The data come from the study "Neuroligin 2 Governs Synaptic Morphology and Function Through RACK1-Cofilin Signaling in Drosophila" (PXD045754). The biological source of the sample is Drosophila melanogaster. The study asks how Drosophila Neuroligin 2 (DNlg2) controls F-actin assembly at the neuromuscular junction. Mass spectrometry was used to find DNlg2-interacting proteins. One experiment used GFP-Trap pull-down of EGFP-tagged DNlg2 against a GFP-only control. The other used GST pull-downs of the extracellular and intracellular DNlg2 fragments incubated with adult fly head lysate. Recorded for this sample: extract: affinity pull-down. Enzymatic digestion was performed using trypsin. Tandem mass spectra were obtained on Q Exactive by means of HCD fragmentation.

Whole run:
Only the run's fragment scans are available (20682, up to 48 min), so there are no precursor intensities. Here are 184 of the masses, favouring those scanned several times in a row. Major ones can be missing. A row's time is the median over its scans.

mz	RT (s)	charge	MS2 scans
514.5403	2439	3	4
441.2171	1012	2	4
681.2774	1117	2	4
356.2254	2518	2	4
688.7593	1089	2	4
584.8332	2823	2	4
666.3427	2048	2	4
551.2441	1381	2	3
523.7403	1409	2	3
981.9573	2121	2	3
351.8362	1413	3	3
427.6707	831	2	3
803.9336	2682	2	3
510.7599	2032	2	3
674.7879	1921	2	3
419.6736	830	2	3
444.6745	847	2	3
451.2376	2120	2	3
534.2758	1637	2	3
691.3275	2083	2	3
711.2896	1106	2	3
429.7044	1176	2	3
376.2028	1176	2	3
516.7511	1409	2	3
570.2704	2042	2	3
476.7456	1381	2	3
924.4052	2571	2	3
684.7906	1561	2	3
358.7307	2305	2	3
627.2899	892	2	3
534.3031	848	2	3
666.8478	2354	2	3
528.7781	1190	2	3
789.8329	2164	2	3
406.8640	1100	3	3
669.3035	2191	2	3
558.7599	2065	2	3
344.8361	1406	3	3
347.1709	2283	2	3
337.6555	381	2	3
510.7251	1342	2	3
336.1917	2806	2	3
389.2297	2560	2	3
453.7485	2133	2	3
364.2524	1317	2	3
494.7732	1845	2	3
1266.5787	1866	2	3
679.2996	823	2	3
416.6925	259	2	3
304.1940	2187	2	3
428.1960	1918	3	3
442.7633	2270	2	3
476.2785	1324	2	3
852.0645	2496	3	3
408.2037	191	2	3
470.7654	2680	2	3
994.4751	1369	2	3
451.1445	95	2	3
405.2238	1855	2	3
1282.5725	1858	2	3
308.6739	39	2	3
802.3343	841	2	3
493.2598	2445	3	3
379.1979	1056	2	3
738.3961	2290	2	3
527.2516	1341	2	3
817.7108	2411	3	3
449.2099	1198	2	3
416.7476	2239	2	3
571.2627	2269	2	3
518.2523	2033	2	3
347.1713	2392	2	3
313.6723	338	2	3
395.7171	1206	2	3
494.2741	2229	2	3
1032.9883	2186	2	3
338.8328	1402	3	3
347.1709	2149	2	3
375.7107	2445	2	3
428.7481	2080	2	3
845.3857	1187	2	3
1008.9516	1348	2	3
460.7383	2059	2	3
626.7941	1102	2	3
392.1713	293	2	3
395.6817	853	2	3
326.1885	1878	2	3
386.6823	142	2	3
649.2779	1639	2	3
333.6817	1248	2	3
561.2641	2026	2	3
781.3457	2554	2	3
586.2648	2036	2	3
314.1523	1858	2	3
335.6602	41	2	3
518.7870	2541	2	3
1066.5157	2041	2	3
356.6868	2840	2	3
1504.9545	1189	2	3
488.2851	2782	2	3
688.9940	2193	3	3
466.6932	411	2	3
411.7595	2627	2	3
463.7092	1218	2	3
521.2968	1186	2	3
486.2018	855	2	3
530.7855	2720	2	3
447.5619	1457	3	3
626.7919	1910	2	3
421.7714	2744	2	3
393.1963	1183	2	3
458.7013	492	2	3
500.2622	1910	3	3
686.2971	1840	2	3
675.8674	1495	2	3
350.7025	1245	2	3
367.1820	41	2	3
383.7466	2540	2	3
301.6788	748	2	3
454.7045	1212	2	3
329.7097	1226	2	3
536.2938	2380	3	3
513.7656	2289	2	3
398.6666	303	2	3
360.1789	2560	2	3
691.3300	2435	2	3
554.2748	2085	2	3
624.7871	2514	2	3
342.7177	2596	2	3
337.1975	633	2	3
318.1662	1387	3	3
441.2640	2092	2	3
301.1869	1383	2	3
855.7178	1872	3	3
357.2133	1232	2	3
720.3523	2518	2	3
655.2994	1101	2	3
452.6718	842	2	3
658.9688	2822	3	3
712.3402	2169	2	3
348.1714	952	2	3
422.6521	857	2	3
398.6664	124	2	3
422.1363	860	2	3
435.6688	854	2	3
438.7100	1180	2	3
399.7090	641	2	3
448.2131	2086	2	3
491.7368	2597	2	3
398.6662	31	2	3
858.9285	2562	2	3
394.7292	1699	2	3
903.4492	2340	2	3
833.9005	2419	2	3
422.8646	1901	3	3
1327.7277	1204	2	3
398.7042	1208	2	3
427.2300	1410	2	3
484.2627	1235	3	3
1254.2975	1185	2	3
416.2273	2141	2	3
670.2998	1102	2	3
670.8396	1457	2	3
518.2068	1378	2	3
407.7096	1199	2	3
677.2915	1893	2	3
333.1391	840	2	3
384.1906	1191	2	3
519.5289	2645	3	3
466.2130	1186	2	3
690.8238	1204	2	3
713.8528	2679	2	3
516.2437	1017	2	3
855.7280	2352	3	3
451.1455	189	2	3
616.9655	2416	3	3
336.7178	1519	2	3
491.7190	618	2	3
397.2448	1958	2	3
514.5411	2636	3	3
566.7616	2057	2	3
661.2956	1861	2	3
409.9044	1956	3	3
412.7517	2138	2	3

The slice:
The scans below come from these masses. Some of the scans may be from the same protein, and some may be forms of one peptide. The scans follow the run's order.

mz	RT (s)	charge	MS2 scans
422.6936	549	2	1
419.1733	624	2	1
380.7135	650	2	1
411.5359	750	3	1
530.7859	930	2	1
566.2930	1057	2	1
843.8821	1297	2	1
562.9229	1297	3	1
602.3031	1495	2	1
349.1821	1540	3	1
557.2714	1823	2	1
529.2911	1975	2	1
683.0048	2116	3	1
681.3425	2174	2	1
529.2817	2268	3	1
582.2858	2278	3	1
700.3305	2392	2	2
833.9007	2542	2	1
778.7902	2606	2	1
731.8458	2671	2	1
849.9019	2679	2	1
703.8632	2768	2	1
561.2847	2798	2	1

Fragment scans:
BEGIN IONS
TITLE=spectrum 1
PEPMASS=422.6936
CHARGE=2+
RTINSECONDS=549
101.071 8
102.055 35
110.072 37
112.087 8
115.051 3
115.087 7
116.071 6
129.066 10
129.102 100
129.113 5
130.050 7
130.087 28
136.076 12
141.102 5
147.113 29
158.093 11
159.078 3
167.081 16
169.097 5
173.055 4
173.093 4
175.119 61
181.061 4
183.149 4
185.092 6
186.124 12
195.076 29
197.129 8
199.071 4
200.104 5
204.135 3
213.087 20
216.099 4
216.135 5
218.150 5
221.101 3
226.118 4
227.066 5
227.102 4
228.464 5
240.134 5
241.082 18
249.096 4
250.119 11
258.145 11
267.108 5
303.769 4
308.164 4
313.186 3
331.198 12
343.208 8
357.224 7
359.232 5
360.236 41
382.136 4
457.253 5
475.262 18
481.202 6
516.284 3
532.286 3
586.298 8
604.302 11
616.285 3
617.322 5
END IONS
Candidates, best first:
#1 [Gln->pyro-Glu]-QEEDGKR (strong)
Assignments:
101.071,imm Q
102.055,imm E
112.087,imm R-NH3
129.113,imm R
158.093,y1-NH3
175.119,y1
213.087,a2
241.082,b2
343.208,y3-NH3
360.236,y3
457.253,y4-H2O
475.262,y4
586.298,y5-H2O
604.302,y5

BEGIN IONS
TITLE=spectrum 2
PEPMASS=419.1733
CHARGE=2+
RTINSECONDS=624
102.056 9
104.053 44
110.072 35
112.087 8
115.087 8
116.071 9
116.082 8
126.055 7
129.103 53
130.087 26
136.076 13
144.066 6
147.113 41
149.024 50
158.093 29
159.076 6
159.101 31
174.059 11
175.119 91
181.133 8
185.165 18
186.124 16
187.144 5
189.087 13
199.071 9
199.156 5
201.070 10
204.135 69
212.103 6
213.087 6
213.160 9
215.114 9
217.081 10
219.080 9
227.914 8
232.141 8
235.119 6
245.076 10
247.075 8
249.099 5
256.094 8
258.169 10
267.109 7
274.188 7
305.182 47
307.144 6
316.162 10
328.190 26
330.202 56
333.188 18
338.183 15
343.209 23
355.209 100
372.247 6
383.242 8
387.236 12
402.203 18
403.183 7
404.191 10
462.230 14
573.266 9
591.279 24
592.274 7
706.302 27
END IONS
Candidates, best first:
#1 MDEETGR (very strong)
Assignments:
102.056,imm E
104.053,imm M
112.087,imm R-NH3
158.093,y1-NH3
175.119,y1
215.114,y2-NH3
219.080,a2
232.141,y2
247.075,b2
316.162,y3-NH3
333.188,y3
462.230,y4
573.266,y5-H2O
591.279,y5
706.302,y6

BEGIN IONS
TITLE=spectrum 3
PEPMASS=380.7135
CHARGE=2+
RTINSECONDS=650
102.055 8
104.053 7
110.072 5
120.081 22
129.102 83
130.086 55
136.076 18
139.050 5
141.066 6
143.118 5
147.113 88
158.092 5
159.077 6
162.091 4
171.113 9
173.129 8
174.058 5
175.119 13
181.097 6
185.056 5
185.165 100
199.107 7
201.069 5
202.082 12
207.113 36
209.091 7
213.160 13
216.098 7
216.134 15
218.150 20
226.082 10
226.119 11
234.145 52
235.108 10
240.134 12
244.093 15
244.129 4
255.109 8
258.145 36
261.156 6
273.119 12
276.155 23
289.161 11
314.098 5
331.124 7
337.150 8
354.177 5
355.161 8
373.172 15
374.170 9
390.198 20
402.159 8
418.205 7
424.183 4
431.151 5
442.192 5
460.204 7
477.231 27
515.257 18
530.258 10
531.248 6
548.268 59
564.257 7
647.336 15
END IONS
Candidates, best first:
#1 LVASNEK (very strong)
Assignments:
102.055,imm E
129.102,y1-H2O
130.086,y1-NH3
141.066,int. AS-H2O
143.118,int. VA-CO
147.113,y1
159.077,int. AS
171.113,int. VA
185.165,a2
202.082,int. SN
213.160,b2
216.098,int. NE-CO
226.082,int. NE-H2O
244.093,int. NE
255.109,int. ASN-H2O
258.145,y2-H2O
273.119,int. ASN
276.155,y2
331.124,int. SNE
373.172,y3-NH3
390.198,y3
402.159,int. ASNE
460.204,y4-NH3
477.231,y4
530.258,y5-H2O
548.268,y5
647.336,y6

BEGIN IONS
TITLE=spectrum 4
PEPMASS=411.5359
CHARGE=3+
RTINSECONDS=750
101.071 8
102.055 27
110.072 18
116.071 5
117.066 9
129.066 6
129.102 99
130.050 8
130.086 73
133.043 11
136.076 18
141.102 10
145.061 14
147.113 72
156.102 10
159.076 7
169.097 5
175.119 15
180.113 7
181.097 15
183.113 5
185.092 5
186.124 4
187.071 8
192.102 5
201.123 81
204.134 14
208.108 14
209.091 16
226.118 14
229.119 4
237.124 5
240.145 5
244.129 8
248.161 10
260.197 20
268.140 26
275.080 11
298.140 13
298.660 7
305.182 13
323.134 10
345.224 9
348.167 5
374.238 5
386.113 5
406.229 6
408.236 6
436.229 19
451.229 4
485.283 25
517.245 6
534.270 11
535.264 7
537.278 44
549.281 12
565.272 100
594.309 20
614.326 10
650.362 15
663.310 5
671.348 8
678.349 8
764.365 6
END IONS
Candidates, best first:
#1 QPDKTEC[Carbamidomethyl]NLK (very strong)
Assignments:
101.071,a1
102.055,imm E
129.102,y1-H2O
130.086,y1-NH3
133.043,imm C(cam)
147.113,y1
208.108,b2-H2O
209.091,b2-NH3
226.118,b2
260.197,y2
323.134,b3-H2O
374.238,y3
451.229,b4-H2O
517.245,y4-NH3
534.270,y4
663.310,y5
764.365,y6

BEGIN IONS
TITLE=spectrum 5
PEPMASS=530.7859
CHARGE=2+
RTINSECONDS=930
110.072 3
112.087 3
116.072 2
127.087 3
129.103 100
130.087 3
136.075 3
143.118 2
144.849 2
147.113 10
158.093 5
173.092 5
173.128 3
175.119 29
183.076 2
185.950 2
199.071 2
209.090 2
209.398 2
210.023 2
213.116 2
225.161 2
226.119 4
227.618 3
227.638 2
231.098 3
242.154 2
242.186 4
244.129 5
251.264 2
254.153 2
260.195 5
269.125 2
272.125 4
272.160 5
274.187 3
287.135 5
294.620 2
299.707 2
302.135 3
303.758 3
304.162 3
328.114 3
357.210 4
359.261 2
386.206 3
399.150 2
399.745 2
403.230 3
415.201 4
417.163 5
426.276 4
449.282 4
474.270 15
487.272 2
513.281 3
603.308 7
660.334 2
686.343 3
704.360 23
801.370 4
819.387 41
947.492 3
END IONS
Candidates, best first:
#1 LKDTEAVER (very strong)
Assignments:
112.087,imm R-NH3
158.093,y1-NH3
175.119,y1
225.161,b2-NH3
242.186,b2
287.135,y2-NH3
302.135,int. TEA
304.162,y2
357.210,b3
386.206,y3-NH3
403.230,y3
417.163,int. DTEA
474.270,y4
603.308,y5
686.343,y6-H2O
704.360,y6
801.370,y7-H2O
819.387,y7
947.492,y8

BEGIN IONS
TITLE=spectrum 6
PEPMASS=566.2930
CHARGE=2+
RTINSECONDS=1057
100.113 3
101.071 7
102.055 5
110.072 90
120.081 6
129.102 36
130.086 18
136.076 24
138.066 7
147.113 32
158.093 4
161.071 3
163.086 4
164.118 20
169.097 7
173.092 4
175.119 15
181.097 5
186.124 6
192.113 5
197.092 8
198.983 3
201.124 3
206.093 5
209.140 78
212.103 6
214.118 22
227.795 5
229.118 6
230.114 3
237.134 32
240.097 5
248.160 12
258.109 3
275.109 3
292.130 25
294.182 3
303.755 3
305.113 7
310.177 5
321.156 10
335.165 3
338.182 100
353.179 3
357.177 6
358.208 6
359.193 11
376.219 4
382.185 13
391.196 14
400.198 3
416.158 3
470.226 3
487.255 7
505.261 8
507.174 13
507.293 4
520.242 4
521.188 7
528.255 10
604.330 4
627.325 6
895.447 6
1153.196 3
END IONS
Candidates, best first:
#1 HVYQVEQTK (very strong)
Assignments:
101.071,imm Q
102.055,imm E
110.072,imm H
129.102,y1-H2O
130.086,y1-NH3
136.076,imm Y
147.113,y1
201.124,int. VE-CO
209.140,a2
212.103,int. QT-H2O
229.118,int. VE
230.114,int. QT
237.134,b2
240.097,int. EQ-H2O
248.160,y2
258.109,int. EQ
292.130,int. YQ
357.177,int. QVE
358.208,y3-H2O
359.193,y3-NH3
376.219,y3
382.185,b3-H2O
391.196,int. VYQ
400.198,b3
487.255,y4-H2O
505.261,y4
520.242,int. YQVE
528.255,b4
604.330,y5
627.325,b5
895.447,y7

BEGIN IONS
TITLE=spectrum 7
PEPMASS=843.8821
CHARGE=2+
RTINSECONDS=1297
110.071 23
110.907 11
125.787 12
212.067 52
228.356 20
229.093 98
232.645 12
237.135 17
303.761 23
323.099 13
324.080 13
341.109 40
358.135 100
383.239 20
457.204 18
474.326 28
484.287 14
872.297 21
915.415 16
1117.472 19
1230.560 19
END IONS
Candidates, best first:
#1 NNEVISDSNDDTHVK (very strong)
Assignments:
110.071,imm H
212.067,b2-NH3
229.093,b2
237.135,int. HV
341.109,b3-NH3
358.135,b3
383.239,y3
457.204,b4
484.287,y4
915.415,y8
1117.472,y10
1230.560,y11

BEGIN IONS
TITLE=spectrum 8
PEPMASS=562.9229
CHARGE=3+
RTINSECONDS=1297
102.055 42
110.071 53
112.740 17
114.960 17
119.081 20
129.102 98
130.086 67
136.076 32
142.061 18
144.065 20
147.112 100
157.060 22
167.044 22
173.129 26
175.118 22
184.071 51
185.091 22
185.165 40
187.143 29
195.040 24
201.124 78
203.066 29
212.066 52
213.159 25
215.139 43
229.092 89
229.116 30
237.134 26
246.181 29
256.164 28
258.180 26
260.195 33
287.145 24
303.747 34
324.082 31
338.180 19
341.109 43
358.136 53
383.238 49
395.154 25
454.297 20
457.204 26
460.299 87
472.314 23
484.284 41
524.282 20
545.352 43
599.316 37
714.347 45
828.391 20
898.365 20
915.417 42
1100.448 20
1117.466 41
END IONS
The same neutral mass as scan 7, at another charge and at about the same time. The peaks in common include scan 7's b2, b3, b4, y3, y4, y8 and y10.
Candidates, best first:
#1 NNEVISDSNDDTHVK (very strong)
Assignments:
102.055,imm E
110.071,imm H
129.102,y1-H2O
130.086,y1-NH3
147.112,y1
173.129,int. IS-CO
185.165,int. VI-CO
201.124,int. IS
203.066,int. SD
212.066,b2-NH3
213.159,int. VI
229.092,b2
229.116,int. EV
237.134,int. HV
246.181,y2
338.180,int. THV
341.109,b3-NH3
358.136,b3
383.238,y3
457.204,b4
484.284,y4
599.316,y5
714.347,y6
828.391,y7
915.417,y8
1100.448,y10-NH3
1117.466,y10

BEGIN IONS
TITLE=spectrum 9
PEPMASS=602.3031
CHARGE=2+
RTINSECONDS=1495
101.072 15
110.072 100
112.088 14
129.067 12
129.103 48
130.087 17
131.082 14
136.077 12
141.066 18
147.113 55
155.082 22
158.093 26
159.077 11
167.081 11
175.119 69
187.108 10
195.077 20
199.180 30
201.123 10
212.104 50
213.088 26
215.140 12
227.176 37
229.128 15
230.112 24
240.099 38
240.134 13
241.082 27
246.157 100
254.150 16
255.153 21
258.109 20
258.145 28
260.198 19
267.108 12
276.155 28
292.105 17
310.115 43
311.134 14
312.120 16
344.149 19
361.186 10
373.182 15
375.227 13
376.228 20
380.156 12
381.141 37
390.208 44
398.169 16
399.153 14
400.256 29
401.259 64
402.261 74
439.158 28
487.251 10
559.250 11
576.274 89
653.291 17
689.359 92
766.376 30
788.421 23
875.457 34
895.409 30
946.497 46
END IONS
Candidates, best first:
#1 QEASVIGESGAR (very strong)
Assignments:
101.072,a1
112.088,imm R-NH3
129.067,int. GA
131.082,int. AS-CO
141.066,int. AS-H2O
158.093,y1-NH3
159.077,int. AS
175.119,y1
187.108,int. SV
229.128,y2-NH3
230.112,a2
240.099,b2-H2O
240.134,int. ASV-H2O
241.082,b2-NH3
246.157,y2
258.109,b2
258.145,int. ASV
311.134,b3-H2O
312.120,b3-NH3
373.182,y4-NH3
390.208,y4
398.169,b4-H2O
399.153,b4-NH3
559.250,y6-NH3
576.274,y6
689.359,y7
788.421,y8
875.457,y9
946.497,y10
Probably co-isolated: DGHEIYEDAR, 2+, precursor 602.77. Ions: b3 310.115, y3 361.186, b4 439.158, y5 653.291, y6 766.376

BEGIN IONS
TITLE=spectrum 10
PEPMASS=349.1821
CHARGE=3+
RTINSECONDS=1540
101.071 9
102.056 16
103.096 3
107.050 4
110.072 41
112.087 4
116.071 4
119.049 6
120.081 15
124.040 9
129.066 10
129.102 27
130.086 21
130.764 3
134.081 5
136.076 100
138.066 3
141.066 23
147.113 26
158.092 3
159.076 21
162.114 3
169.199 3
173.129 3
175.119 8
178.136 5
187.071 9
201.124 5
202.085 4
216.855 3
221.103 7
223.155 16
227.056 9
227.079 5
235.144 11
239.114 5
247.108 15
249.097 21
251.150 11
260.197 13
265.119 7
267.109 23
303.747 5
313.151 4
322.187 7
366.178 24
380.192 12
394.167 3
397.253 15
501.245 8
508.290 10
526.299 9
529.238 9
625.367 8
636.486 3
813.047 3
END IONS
Candidates, best first:
#1 AGEYVEHIK (very strong)
Assignments:
101.071,a2
102.056,imm E
110.072,imm H
129.066,b2
129.102,y1-H2O
130.086,y1-NH3
136.076,imm Y
147.113,y1
260.197,y2
366.178,int. VEH
380.192,int. EHI
397.253,y3
508.290,y4-H2O
526.299,y4
529.238,int. YVEH
625.367,y5

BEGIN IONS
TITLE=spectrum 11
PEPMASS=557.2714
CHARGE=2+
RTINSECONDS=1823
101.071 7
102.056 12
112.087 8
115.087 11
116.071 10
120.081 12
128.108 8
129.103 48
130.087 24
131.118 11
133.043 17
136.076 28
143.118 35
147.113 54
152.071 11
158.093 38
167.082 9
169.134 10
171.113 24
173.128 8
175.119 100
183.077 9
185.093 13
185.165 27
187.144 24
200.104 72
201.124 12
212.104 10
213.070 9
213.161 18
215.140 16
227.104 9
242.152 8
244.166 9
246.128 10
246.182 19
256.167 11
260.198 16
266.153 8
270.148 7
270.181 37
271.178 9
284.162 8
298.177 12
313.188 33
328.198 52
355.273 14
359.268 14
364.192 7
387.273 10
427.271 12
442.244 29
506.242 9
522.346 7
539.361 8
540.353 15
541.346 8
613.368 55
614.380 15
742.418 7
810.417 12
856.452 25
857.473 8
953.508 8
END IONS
Candidates, best first:
#1 C[Carbamidomethyl]PNEPELVR (strong)
Assignments:
102.056,imm E
112.087,imm R-NH3
133.043,a1
158.093,y1-NH3
175.119,y1
387.273,y3
613.368,y5
742.418,y6
856.452,y7
953.508,y8

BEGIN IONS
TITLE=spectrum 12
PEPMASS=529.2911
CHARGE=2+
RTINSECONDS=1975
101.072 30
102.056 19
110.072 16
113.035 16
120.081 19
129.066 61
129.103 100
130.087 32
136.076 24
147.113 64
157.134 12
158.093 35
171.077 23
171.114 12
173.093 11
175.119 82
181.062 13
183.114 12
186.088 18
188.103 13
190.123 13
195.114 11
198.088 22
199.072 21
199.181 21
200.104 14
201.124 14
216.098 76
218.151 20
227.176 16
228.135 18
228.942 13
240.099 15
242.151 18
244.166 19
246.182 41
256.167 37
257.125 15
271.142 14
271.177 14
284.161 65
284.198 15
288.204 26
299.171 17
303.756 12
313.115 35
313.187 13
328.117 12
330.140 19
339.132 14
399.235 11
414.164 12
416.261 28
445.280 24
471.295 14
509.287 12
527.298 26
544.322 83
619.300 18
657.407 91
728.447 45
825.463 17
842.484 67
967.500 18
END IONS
Candidates, best first:
#1 TNNALQQLR (very strong)
Assignments:
101.072,imm Q
158.093,y1-NH3
175.119,y1
186.088,int. NA
188.103,a2
198.088,b2-H2O
199.072,b2-NH3
216.098,b2
242.151,int. LQ
257.125,int. QQ
271.177,y2-NH3
288.204,y2
299.171,int. NAL
313.115,b3-NH3
313.187,int. ALQ
330.140,b3
399.235,y3-NH3
416.261,y3
527.298,y4-NH3
544.322,y4
657.407,y5
728.447,y6
825.463,y7-NH3
842.484,y7

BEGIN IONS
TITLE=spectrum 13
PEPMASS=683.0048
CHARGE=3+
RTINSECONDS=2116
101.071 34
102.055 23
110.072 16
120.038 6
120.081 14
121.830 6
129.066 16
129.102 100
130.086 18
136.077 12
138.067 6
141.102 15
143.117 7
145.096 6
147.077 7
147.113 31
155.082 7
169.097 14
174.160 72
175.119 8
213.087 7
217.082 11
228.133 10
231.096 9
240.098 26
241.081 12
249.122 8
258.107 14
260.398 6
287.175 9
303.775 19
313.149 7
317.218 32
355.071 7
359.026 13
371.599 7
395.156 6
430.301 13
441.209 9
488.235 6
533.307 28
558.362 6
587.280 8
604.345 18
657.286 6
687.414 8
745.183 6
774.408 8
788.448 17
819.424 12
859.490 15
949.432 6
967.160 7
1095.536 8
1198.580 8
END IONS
Candidates, best first:
#1 SNKQESEEQQATEQIGLK (strong)
Assignments:
101.071,imm Q
102.055,imm E
129.102,y1-H2O
130.086,y1-NH3
147.113,y1
313.149,b3-NH3
317.218,y3
430.301,y4
441.209,b4-NH3
558.362,y5
587.280,b5
657.286,b6-NH3
788.448,y7
859.490,y8

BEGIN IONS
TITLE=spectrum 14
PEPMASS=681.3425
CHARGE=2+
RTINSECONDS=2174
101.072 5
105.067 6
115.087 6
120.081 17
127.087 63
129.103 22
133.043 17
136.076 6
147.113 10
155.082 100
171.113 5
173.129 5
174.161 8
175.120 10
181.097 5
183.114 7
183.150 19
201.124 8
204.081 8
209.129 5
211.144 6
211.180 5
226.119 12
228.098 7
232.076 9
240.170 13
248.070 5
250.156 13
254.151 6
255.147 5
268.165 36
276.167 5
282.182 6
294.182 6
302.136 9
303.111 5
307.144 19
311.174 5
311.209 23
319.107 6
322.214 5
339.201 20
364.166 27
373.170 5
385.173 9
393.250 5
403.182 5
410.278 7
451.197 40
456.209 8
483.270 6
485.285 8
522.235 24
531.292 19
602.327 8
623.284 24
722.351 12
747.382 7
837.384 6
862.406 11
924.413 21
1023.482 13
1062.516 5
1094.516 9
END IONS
Candidates, best first:
#1 GPLAVSDVTASGC[Carbamidomethyl]K (very strong)
Assignments:
127.087,a2
129.103,y1-H2O
133.043,imm C(cam)
147.113,y1
155.082,b2
171.113,int. AV
173.129,int. VT-CO
183.114,int. VT-H2O
183.150,int. PL-CO
201.124,int. VT
211.144,int. PL
240.170,a3
250.156,b3-H2O
268.165,b3
282.182,int. PLA
302.136,int. VSD
307.144,y2
311.209,a4
339.201,b4
364.166,y3
373.170,int. AVSD
403.182,int. SDVT
451.197,y4
522.235,y5
623.284,y6
722.351,y7
837.384,y8
924.413,y9
1023.482,y10
1094.516,y11

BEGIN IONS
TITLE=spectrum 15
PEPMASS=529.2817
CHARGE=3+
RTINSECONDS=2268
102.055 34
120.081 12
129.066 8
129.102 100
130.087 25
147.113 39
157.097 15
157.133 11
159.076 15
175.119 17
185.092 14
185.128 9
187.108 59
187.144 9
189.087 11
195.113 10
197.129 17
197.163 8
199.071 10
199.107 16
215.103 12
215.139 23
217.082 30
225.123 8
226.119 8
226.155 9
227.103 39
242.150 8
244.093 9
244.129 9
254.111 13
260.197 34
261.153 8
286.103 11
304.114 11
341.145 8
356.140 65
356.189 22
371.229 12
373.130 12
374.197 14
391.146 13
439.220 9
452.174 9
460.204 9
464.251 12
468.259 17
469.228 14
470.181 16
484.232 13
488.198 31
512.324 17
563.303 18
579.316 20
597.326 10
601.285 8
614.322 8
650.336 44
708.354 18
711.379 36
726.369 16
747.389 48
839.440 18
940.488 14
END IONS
Candidates, best first:
#1 ELKPEELPSSSEIK (very strong)
Assignments:
102.055,a1
129.102,y1-H2O
130.087,y1-NH3
147.113,y1
215.139,a2
225.123,b2-H2O
260.197,y2
286.103,int. SSE-H2O
304.114,int. SSE
371.229,b3
374.197,y7^2+
391.146,int. SSSE
469.228,int. PEEL
488.198,int. PSSSE
563.303,y5
579.316,b5-H2O
597.326,b5
601.285,int. PSSSEI
650.336,y6
708.354,b6-H2O
726.369,b6
747.389,y7

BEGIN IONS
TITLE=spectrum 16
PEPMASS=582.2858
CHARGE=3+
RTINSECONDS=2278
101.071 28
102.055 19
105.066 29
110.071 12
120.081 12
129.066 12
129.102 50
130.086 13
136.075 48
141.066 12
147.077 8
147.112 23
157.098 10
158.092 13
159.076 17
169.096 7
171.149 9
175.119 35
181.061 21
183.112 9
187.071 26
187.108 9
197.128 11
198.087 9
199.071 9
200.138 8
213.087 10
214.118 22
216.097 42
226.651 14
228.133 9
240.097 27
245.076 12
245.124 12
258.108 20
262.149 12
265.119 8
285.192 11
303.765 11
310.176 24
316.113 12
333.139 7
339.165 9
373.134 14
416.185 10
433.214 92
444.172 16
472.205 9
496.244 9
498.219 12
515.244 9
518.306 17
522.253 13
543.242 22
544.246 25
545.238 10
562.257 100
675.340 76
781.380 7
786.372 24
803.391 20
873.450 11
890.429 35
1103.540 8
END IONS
Candidates, best first:
#1 ADEQVVGGVSQLEGNSR (very strong)
Assignments:
101.071,imm Q
102.055,imm E
129.102,int. VG-CO
157.098,int. VG
158.092,y1-NH3
159.076,a2
169.096,int. VS-H2O
175.119,y1
187.071,b2
187.108,int. VS
198.087,int. SQ-H2O
200.138,int. QV-CO
214.118,int. VGG
216.097,int. SQ
228.133,int. QV
240.097,int. EQ-H2O
245.076,int. DE
245.124,y2-NH3
258.108,int. EQ
262.149,y2
316.113,b3
373.134,int. DEQ
416.185,y4-NH3
433.214,y4
444.172,b4
472.205,int. DEQV
515.244,a5
543.242,b5
544.246,y5-H2O
562.257,y5
675.340,y6
786.372,y7-NH3
803.391,y7
890.429,y8
1103.540,y11

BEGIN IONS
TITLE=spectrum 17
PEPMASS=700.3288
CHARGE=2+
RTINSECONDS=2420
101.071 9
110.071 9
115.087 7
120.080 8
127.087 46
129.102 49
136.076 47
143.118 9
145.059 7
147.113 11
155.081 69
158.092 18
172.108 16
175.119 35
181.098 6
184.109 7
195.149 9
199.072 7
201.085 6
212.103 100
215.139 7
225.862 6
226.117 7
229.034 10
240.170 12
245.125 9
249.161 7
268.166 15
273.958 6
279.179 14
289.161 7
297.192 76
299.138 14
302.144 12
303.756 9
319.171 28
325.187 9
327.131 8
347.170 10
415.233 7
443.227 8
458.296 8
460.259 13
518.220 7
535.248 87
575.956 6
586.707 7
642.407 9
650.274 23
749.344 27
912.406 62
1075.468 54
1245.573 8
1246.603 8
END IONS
Candidates, best first:
#1 GPGLYYVDSEGSR (very strong)
Assignments:
127.087,a2
136.076,imm Y
145.059,int. GS
155.081,b2
158.092,y1-NH3
175.119,y1
184.109,a3
212.103,b3
245.125,y2-NH3
268.166,int. PGL
297.192,a4
302.144,y3-NH3
319.171,y3
325.187,b4
518.220,y5-NH3
535.248,y5
650.274,y6
749.344,y7
912.406,y8
1075.468,y9
1245.573,y11

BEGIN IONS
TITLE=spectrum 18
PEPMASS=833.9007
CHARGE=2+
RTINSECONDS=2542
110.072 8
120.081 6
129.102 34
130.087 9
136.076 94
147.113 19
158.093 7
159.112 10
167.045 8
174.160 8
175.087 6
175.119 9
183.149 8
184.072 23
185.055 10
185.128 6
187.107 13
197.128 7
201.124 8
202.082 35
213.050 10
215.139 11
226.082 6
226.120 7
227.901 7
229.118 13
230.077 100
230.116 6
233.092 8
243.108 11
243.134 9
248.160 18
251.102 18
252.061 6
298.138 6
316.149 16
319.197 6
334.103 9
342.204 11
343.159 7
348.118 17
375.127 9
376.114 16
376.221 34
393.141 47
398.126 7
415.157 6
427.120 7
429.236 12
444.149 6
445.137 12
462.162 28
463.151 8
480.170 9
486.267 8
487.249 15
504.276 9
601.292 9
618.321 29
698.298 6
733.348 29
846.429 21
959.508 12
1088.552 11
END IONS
Candidates, best first:
#1 NDYSVELIDNQGATK (very strong)
Assignments:
129.102,y1-H2O
130.087,y1-NH3
136.076,imm Y
147.113,y1
159.112,int. SV-CO
187.107,int. SV
201.124,int. VE-CO
202.082,a2
213.050,b2-NH3
215.139,int. EL-CO
229.118,int. VE
230.077,b2
233.092,int. YS-H2O
243.108,int. NQ
243.134,int. EL
248.160,y2
251.102,int. YS
298.138,int. SVE-H2O
316.149,int. SVE
319.197,y3
342.204,int. VEL
343.159,int. IDN
375.127,b3-H2O
376.114,b3-NH3
376.221,y4
393.141,b3
415.157,int. DNQG
429.236,int. SVEL
462.162,b4-H2O
463.151,b4-NH3
480.170,b4
486.267,y5-H2O
487.249,y5-NH3
504.276,y5
601.292,y6-NH3
618.321,y6
733.348,y7
846.429,y8
959.508,y9
1088.552,y10

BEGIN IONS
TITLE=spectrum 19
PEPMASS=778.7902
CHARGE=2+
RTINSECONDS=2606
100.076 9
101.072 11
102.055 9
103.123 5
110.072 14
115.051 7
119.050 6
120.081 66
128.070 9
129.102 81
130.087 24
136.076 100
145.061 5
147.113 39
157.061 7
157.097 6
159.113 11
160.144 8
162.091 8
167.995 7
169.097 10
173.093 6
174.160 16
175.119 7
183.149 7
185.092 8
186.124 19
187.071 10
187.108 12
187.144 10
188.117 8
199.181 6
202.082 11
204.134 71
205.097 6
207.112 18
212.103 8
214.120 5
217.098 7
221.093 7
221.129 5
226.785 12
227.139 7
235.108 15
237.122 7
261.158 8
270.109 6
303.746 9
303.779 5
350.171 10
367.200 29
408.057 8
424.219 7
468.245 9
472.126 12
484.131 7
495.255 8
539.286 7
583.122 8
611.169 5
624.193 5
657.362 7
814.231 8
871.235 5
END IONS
Candidates, best first: none found

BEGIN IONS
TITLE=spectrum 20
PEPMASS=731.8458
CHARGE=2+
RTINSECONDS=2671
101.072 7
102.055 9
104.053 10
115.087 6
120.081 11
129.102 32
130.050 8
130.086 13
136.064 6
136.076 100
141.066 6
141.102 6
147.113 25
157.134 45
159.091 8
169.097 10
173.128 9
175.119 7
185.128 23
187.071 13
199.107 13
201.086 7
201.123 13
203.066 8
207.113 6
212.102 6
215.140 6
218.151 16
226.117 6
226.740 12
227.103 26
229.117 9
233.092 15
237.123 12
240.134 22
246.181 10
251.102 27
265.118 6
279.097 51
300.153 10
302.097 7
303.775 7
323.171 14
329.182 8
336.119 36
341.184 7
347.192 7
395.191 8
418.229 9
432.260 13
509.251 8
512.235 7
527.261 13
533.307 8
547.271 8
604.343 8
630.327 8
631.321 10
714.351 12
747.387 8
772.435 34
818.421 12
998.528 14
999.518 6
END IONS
Candidates, best first:
#1 YDGEPEPAATWVK (very strong)
Assignments:
102.055,imm E
129.102,y1-H2O
130.086,y1-NH3
136.076,imm Y
147.113,y1
159.091,imm W
240.134,int. PAA
246.181,y2
251.102,a2
279.097,b2
302.097,int. DGE
336.119,b3
341.184,int. PAAT
395.191,int. PEPA
432.260,y3
527.261,int. PAATW
533.307,y4
604.343,y5
772.435,y7
998.528,y9
Probably co-isolated: ALDSMQASLEAEAK, 2+, precursor 732.36. Ions: b2 185.128, y2 218.151, b3 300.153, y3 347.192, y4 418.229, y5 547.271, y7 747.387, y8 818.421

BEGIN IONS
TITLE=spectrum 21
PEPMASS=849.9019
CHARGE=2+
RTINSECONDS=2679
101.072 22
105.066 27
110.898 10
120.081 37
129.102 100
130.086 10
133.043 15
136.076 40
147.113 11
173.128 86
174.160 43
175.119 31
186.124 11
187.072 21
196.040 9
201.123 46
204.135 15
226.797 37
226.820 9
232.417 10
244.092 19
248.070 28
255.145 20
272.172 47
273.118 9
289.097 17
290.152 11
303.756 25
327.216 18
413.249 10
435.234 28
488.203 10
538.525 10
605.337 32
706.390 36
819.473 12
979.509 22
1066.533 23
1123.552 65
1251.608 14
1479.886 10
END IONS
Candidates, best first:
#1 TVSC[Carbamidomethyl]QGSC[Carbamidomethyl]LTGLYPR (very strong)
Assignments:
101.072,imm Q
133.043,imm C(cam)
136.076,imm Y
173.128,a2
175.119,y1
201.123,b2
248.070,int. SC[Carbamidomethyl]
255.145,y2-NH3
272.172,y2
273.118,int. QGS
289.097,int. C[Carbamidomethyl]Q
435.234,y3
605.337,y5
706.390,y6
819.473,y7
979.509,y8
1066.533,y9
1123.552,y10
1251.608,y11

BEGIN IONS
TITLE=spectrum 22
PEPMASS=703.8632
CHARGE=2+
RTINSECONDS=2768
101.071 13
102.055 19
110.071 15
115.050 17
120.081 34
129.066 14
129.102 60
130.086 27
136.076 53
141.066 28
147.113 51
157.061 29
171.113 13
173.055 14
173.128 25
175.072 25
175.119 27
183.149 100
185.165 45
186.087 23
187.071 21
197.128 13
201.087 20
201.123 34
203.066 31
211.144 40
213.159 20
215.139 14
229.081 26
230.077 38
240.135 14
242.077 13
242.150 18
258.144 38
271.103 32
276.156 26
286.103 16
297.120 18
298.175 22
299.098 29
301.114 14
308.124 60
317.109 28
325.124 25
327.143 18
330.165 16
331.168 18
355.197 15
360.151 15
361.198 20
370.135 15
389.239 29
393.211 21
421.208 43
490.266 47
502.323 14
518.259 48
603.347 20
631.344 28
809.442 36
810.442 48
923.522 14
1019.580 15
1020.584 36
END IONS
Candidates, best first:
#1 SDGGAPISGYIIEK (very strong)
Assignments:
102.055,imm E
129.102,y1-H2O
130.086,y1-NH3
136.076,imm Y
147.113,y1
175.072,a2
186.087,int. GGA
203.066,b2
230.077,int. DGG
242.077,b3-H2O
258.144,y2-H2O
276.156,y2
298.175,int. PIS
299.098,b4-H2O
301.114,int. DGGA
308.124,int. SGY
317.109,b4
355.197,int. PISG
370.135,b5-H2O
389.239,y3
421.208,int. ISGY
502.323,y4
518.259,int. PISGY
631.344,int. PISGYI
809.442,y7
1019.580,y9

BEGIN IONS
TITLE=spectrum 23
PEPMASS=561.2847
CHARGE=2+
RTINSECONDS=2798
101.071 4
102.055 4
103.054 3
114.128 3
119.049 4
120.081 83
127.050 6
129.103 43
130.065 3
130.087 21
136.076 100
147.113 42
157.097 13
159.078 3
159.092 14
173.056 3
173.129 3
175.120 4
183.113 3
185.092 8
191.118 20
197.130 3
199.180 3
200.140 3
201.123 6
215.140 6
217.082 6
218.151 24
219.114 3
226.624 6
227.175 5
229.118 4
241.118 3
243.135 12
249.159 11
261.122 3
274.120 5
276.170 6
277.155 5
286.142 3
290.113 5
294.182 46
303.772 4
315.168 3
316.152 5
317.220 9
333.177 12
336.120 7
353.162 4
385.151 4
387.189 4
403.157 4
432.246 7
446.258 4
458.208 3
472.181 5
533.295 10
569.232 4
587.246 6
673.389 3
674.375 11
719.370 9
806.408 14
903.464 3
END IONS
Candidates, best first:
#1 FAPSWSEVAK (very strong)
Assignments:
102.055,imm E
120.081,imm F
129.103,y1-H2O
130.087,y1-NH3
147.113,y1
159.092,imm W
191.118,a2
200.140,y2-H2O
201.123,y2-NH3
218.151,y2
219.114,b2
316.152,int. SEV
317.220,y3
387.189,int. SEVA
446.258,y4
458.208,int. PSWS
533.295,y5
587.246,int. PSWSE
719.370,y6
806.408,y7
903.464,y8

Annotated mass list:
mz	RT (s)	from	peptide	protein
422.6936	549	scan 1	[Gln->pyro-Glu]-QEEDGKR	Bent, isoform F (D1YSG0)
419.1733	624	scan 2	MDEETGR	Bent, isoform F (D1YSG0)
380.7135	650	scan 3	LVASNEK	Bent, isoform F (D1YSG0)
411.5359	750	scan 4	QPDKTEC[Carbamidomethyl]NLK	Bent, isoform F (D1YSG0)
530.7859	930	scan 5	LKDTEAVER	Bent, isoform F (D1YSG0)
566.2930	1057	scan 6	HVYQVEQTK	Bent, isoform F (D1YSG0)
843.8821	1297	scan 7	NNEVISDSNDDTHVK	a variant or close relative of Bent, isoform F (D1YSG0)
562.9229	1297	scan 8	NNEVISDSNDDTHVK	a variant or close relative of Bent, isoform F (D1YSG0)
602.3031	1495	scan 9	QEASVIGESGAR	tyrosinase (Q27598)
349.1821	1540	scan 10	AGEYVEHIK	Mal-A1
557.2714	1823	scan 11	C[Carbamidomethyl]PNEPELVR	IP05946p (Q4QPZ8)
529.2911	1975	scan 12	TNNALQQLR	Mal-A1
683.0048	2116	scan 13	SNKQESEEQQATEQIGLK	Bent, isoform F (D1YSG0)
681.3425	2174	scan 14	GPLAVSDVTASGC[Carbamidomethyl]K	Bent, isoform F (D1YSG0)
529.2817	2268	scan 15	ELKPEELPSSSEIK	Bent, isoform F (D1YSG0)
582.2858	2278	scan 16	ADEQVVGGVSQLEGNSR	Cys
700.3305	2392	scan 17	GPGLYYVDSEGSR	Prosbeta5
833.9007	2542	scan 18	NDYSVELIDNQGATK	IP05946p (Q4QPZ8)
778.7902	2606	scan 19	no label	-
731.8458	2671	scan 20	YDGEPEPAATWVK	Bent, isoform F (D1YSG0)
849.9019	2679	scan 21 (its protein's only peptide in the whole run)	TVSC[Carbamidomethyl]QGSC[Carbamidomethyl]LTGLYPR	DUF753 domain-containing protein (Q8MLU9) (rests on one peptide)
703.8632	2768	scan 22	SDGGAPISGYIIEK	Bent, isoform F (D1YSG0)
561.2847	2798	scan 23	FAPSWSEVAK	Bent, isoform F (D1YSG0)

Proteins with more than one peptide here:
- Scans 1, 2, 3, 4, 5, 6, 7, 8, 13, 14, 15, 20, 22 and 23: 13 peptides of Bent, isoform F (bt, D1YSG0) or of its close relatives.
- Scans 10 and 12: 2 peptides of Maltase A1 (Mal-A1, P07190). These scans cover residues 335-343 and 461-469 of its 577 residues.
- Scans 11 and 18: 2 peptides of IP05946p (Q4QPZ8). These scans cover residues 78-92 and 114-122 of its 126 residues.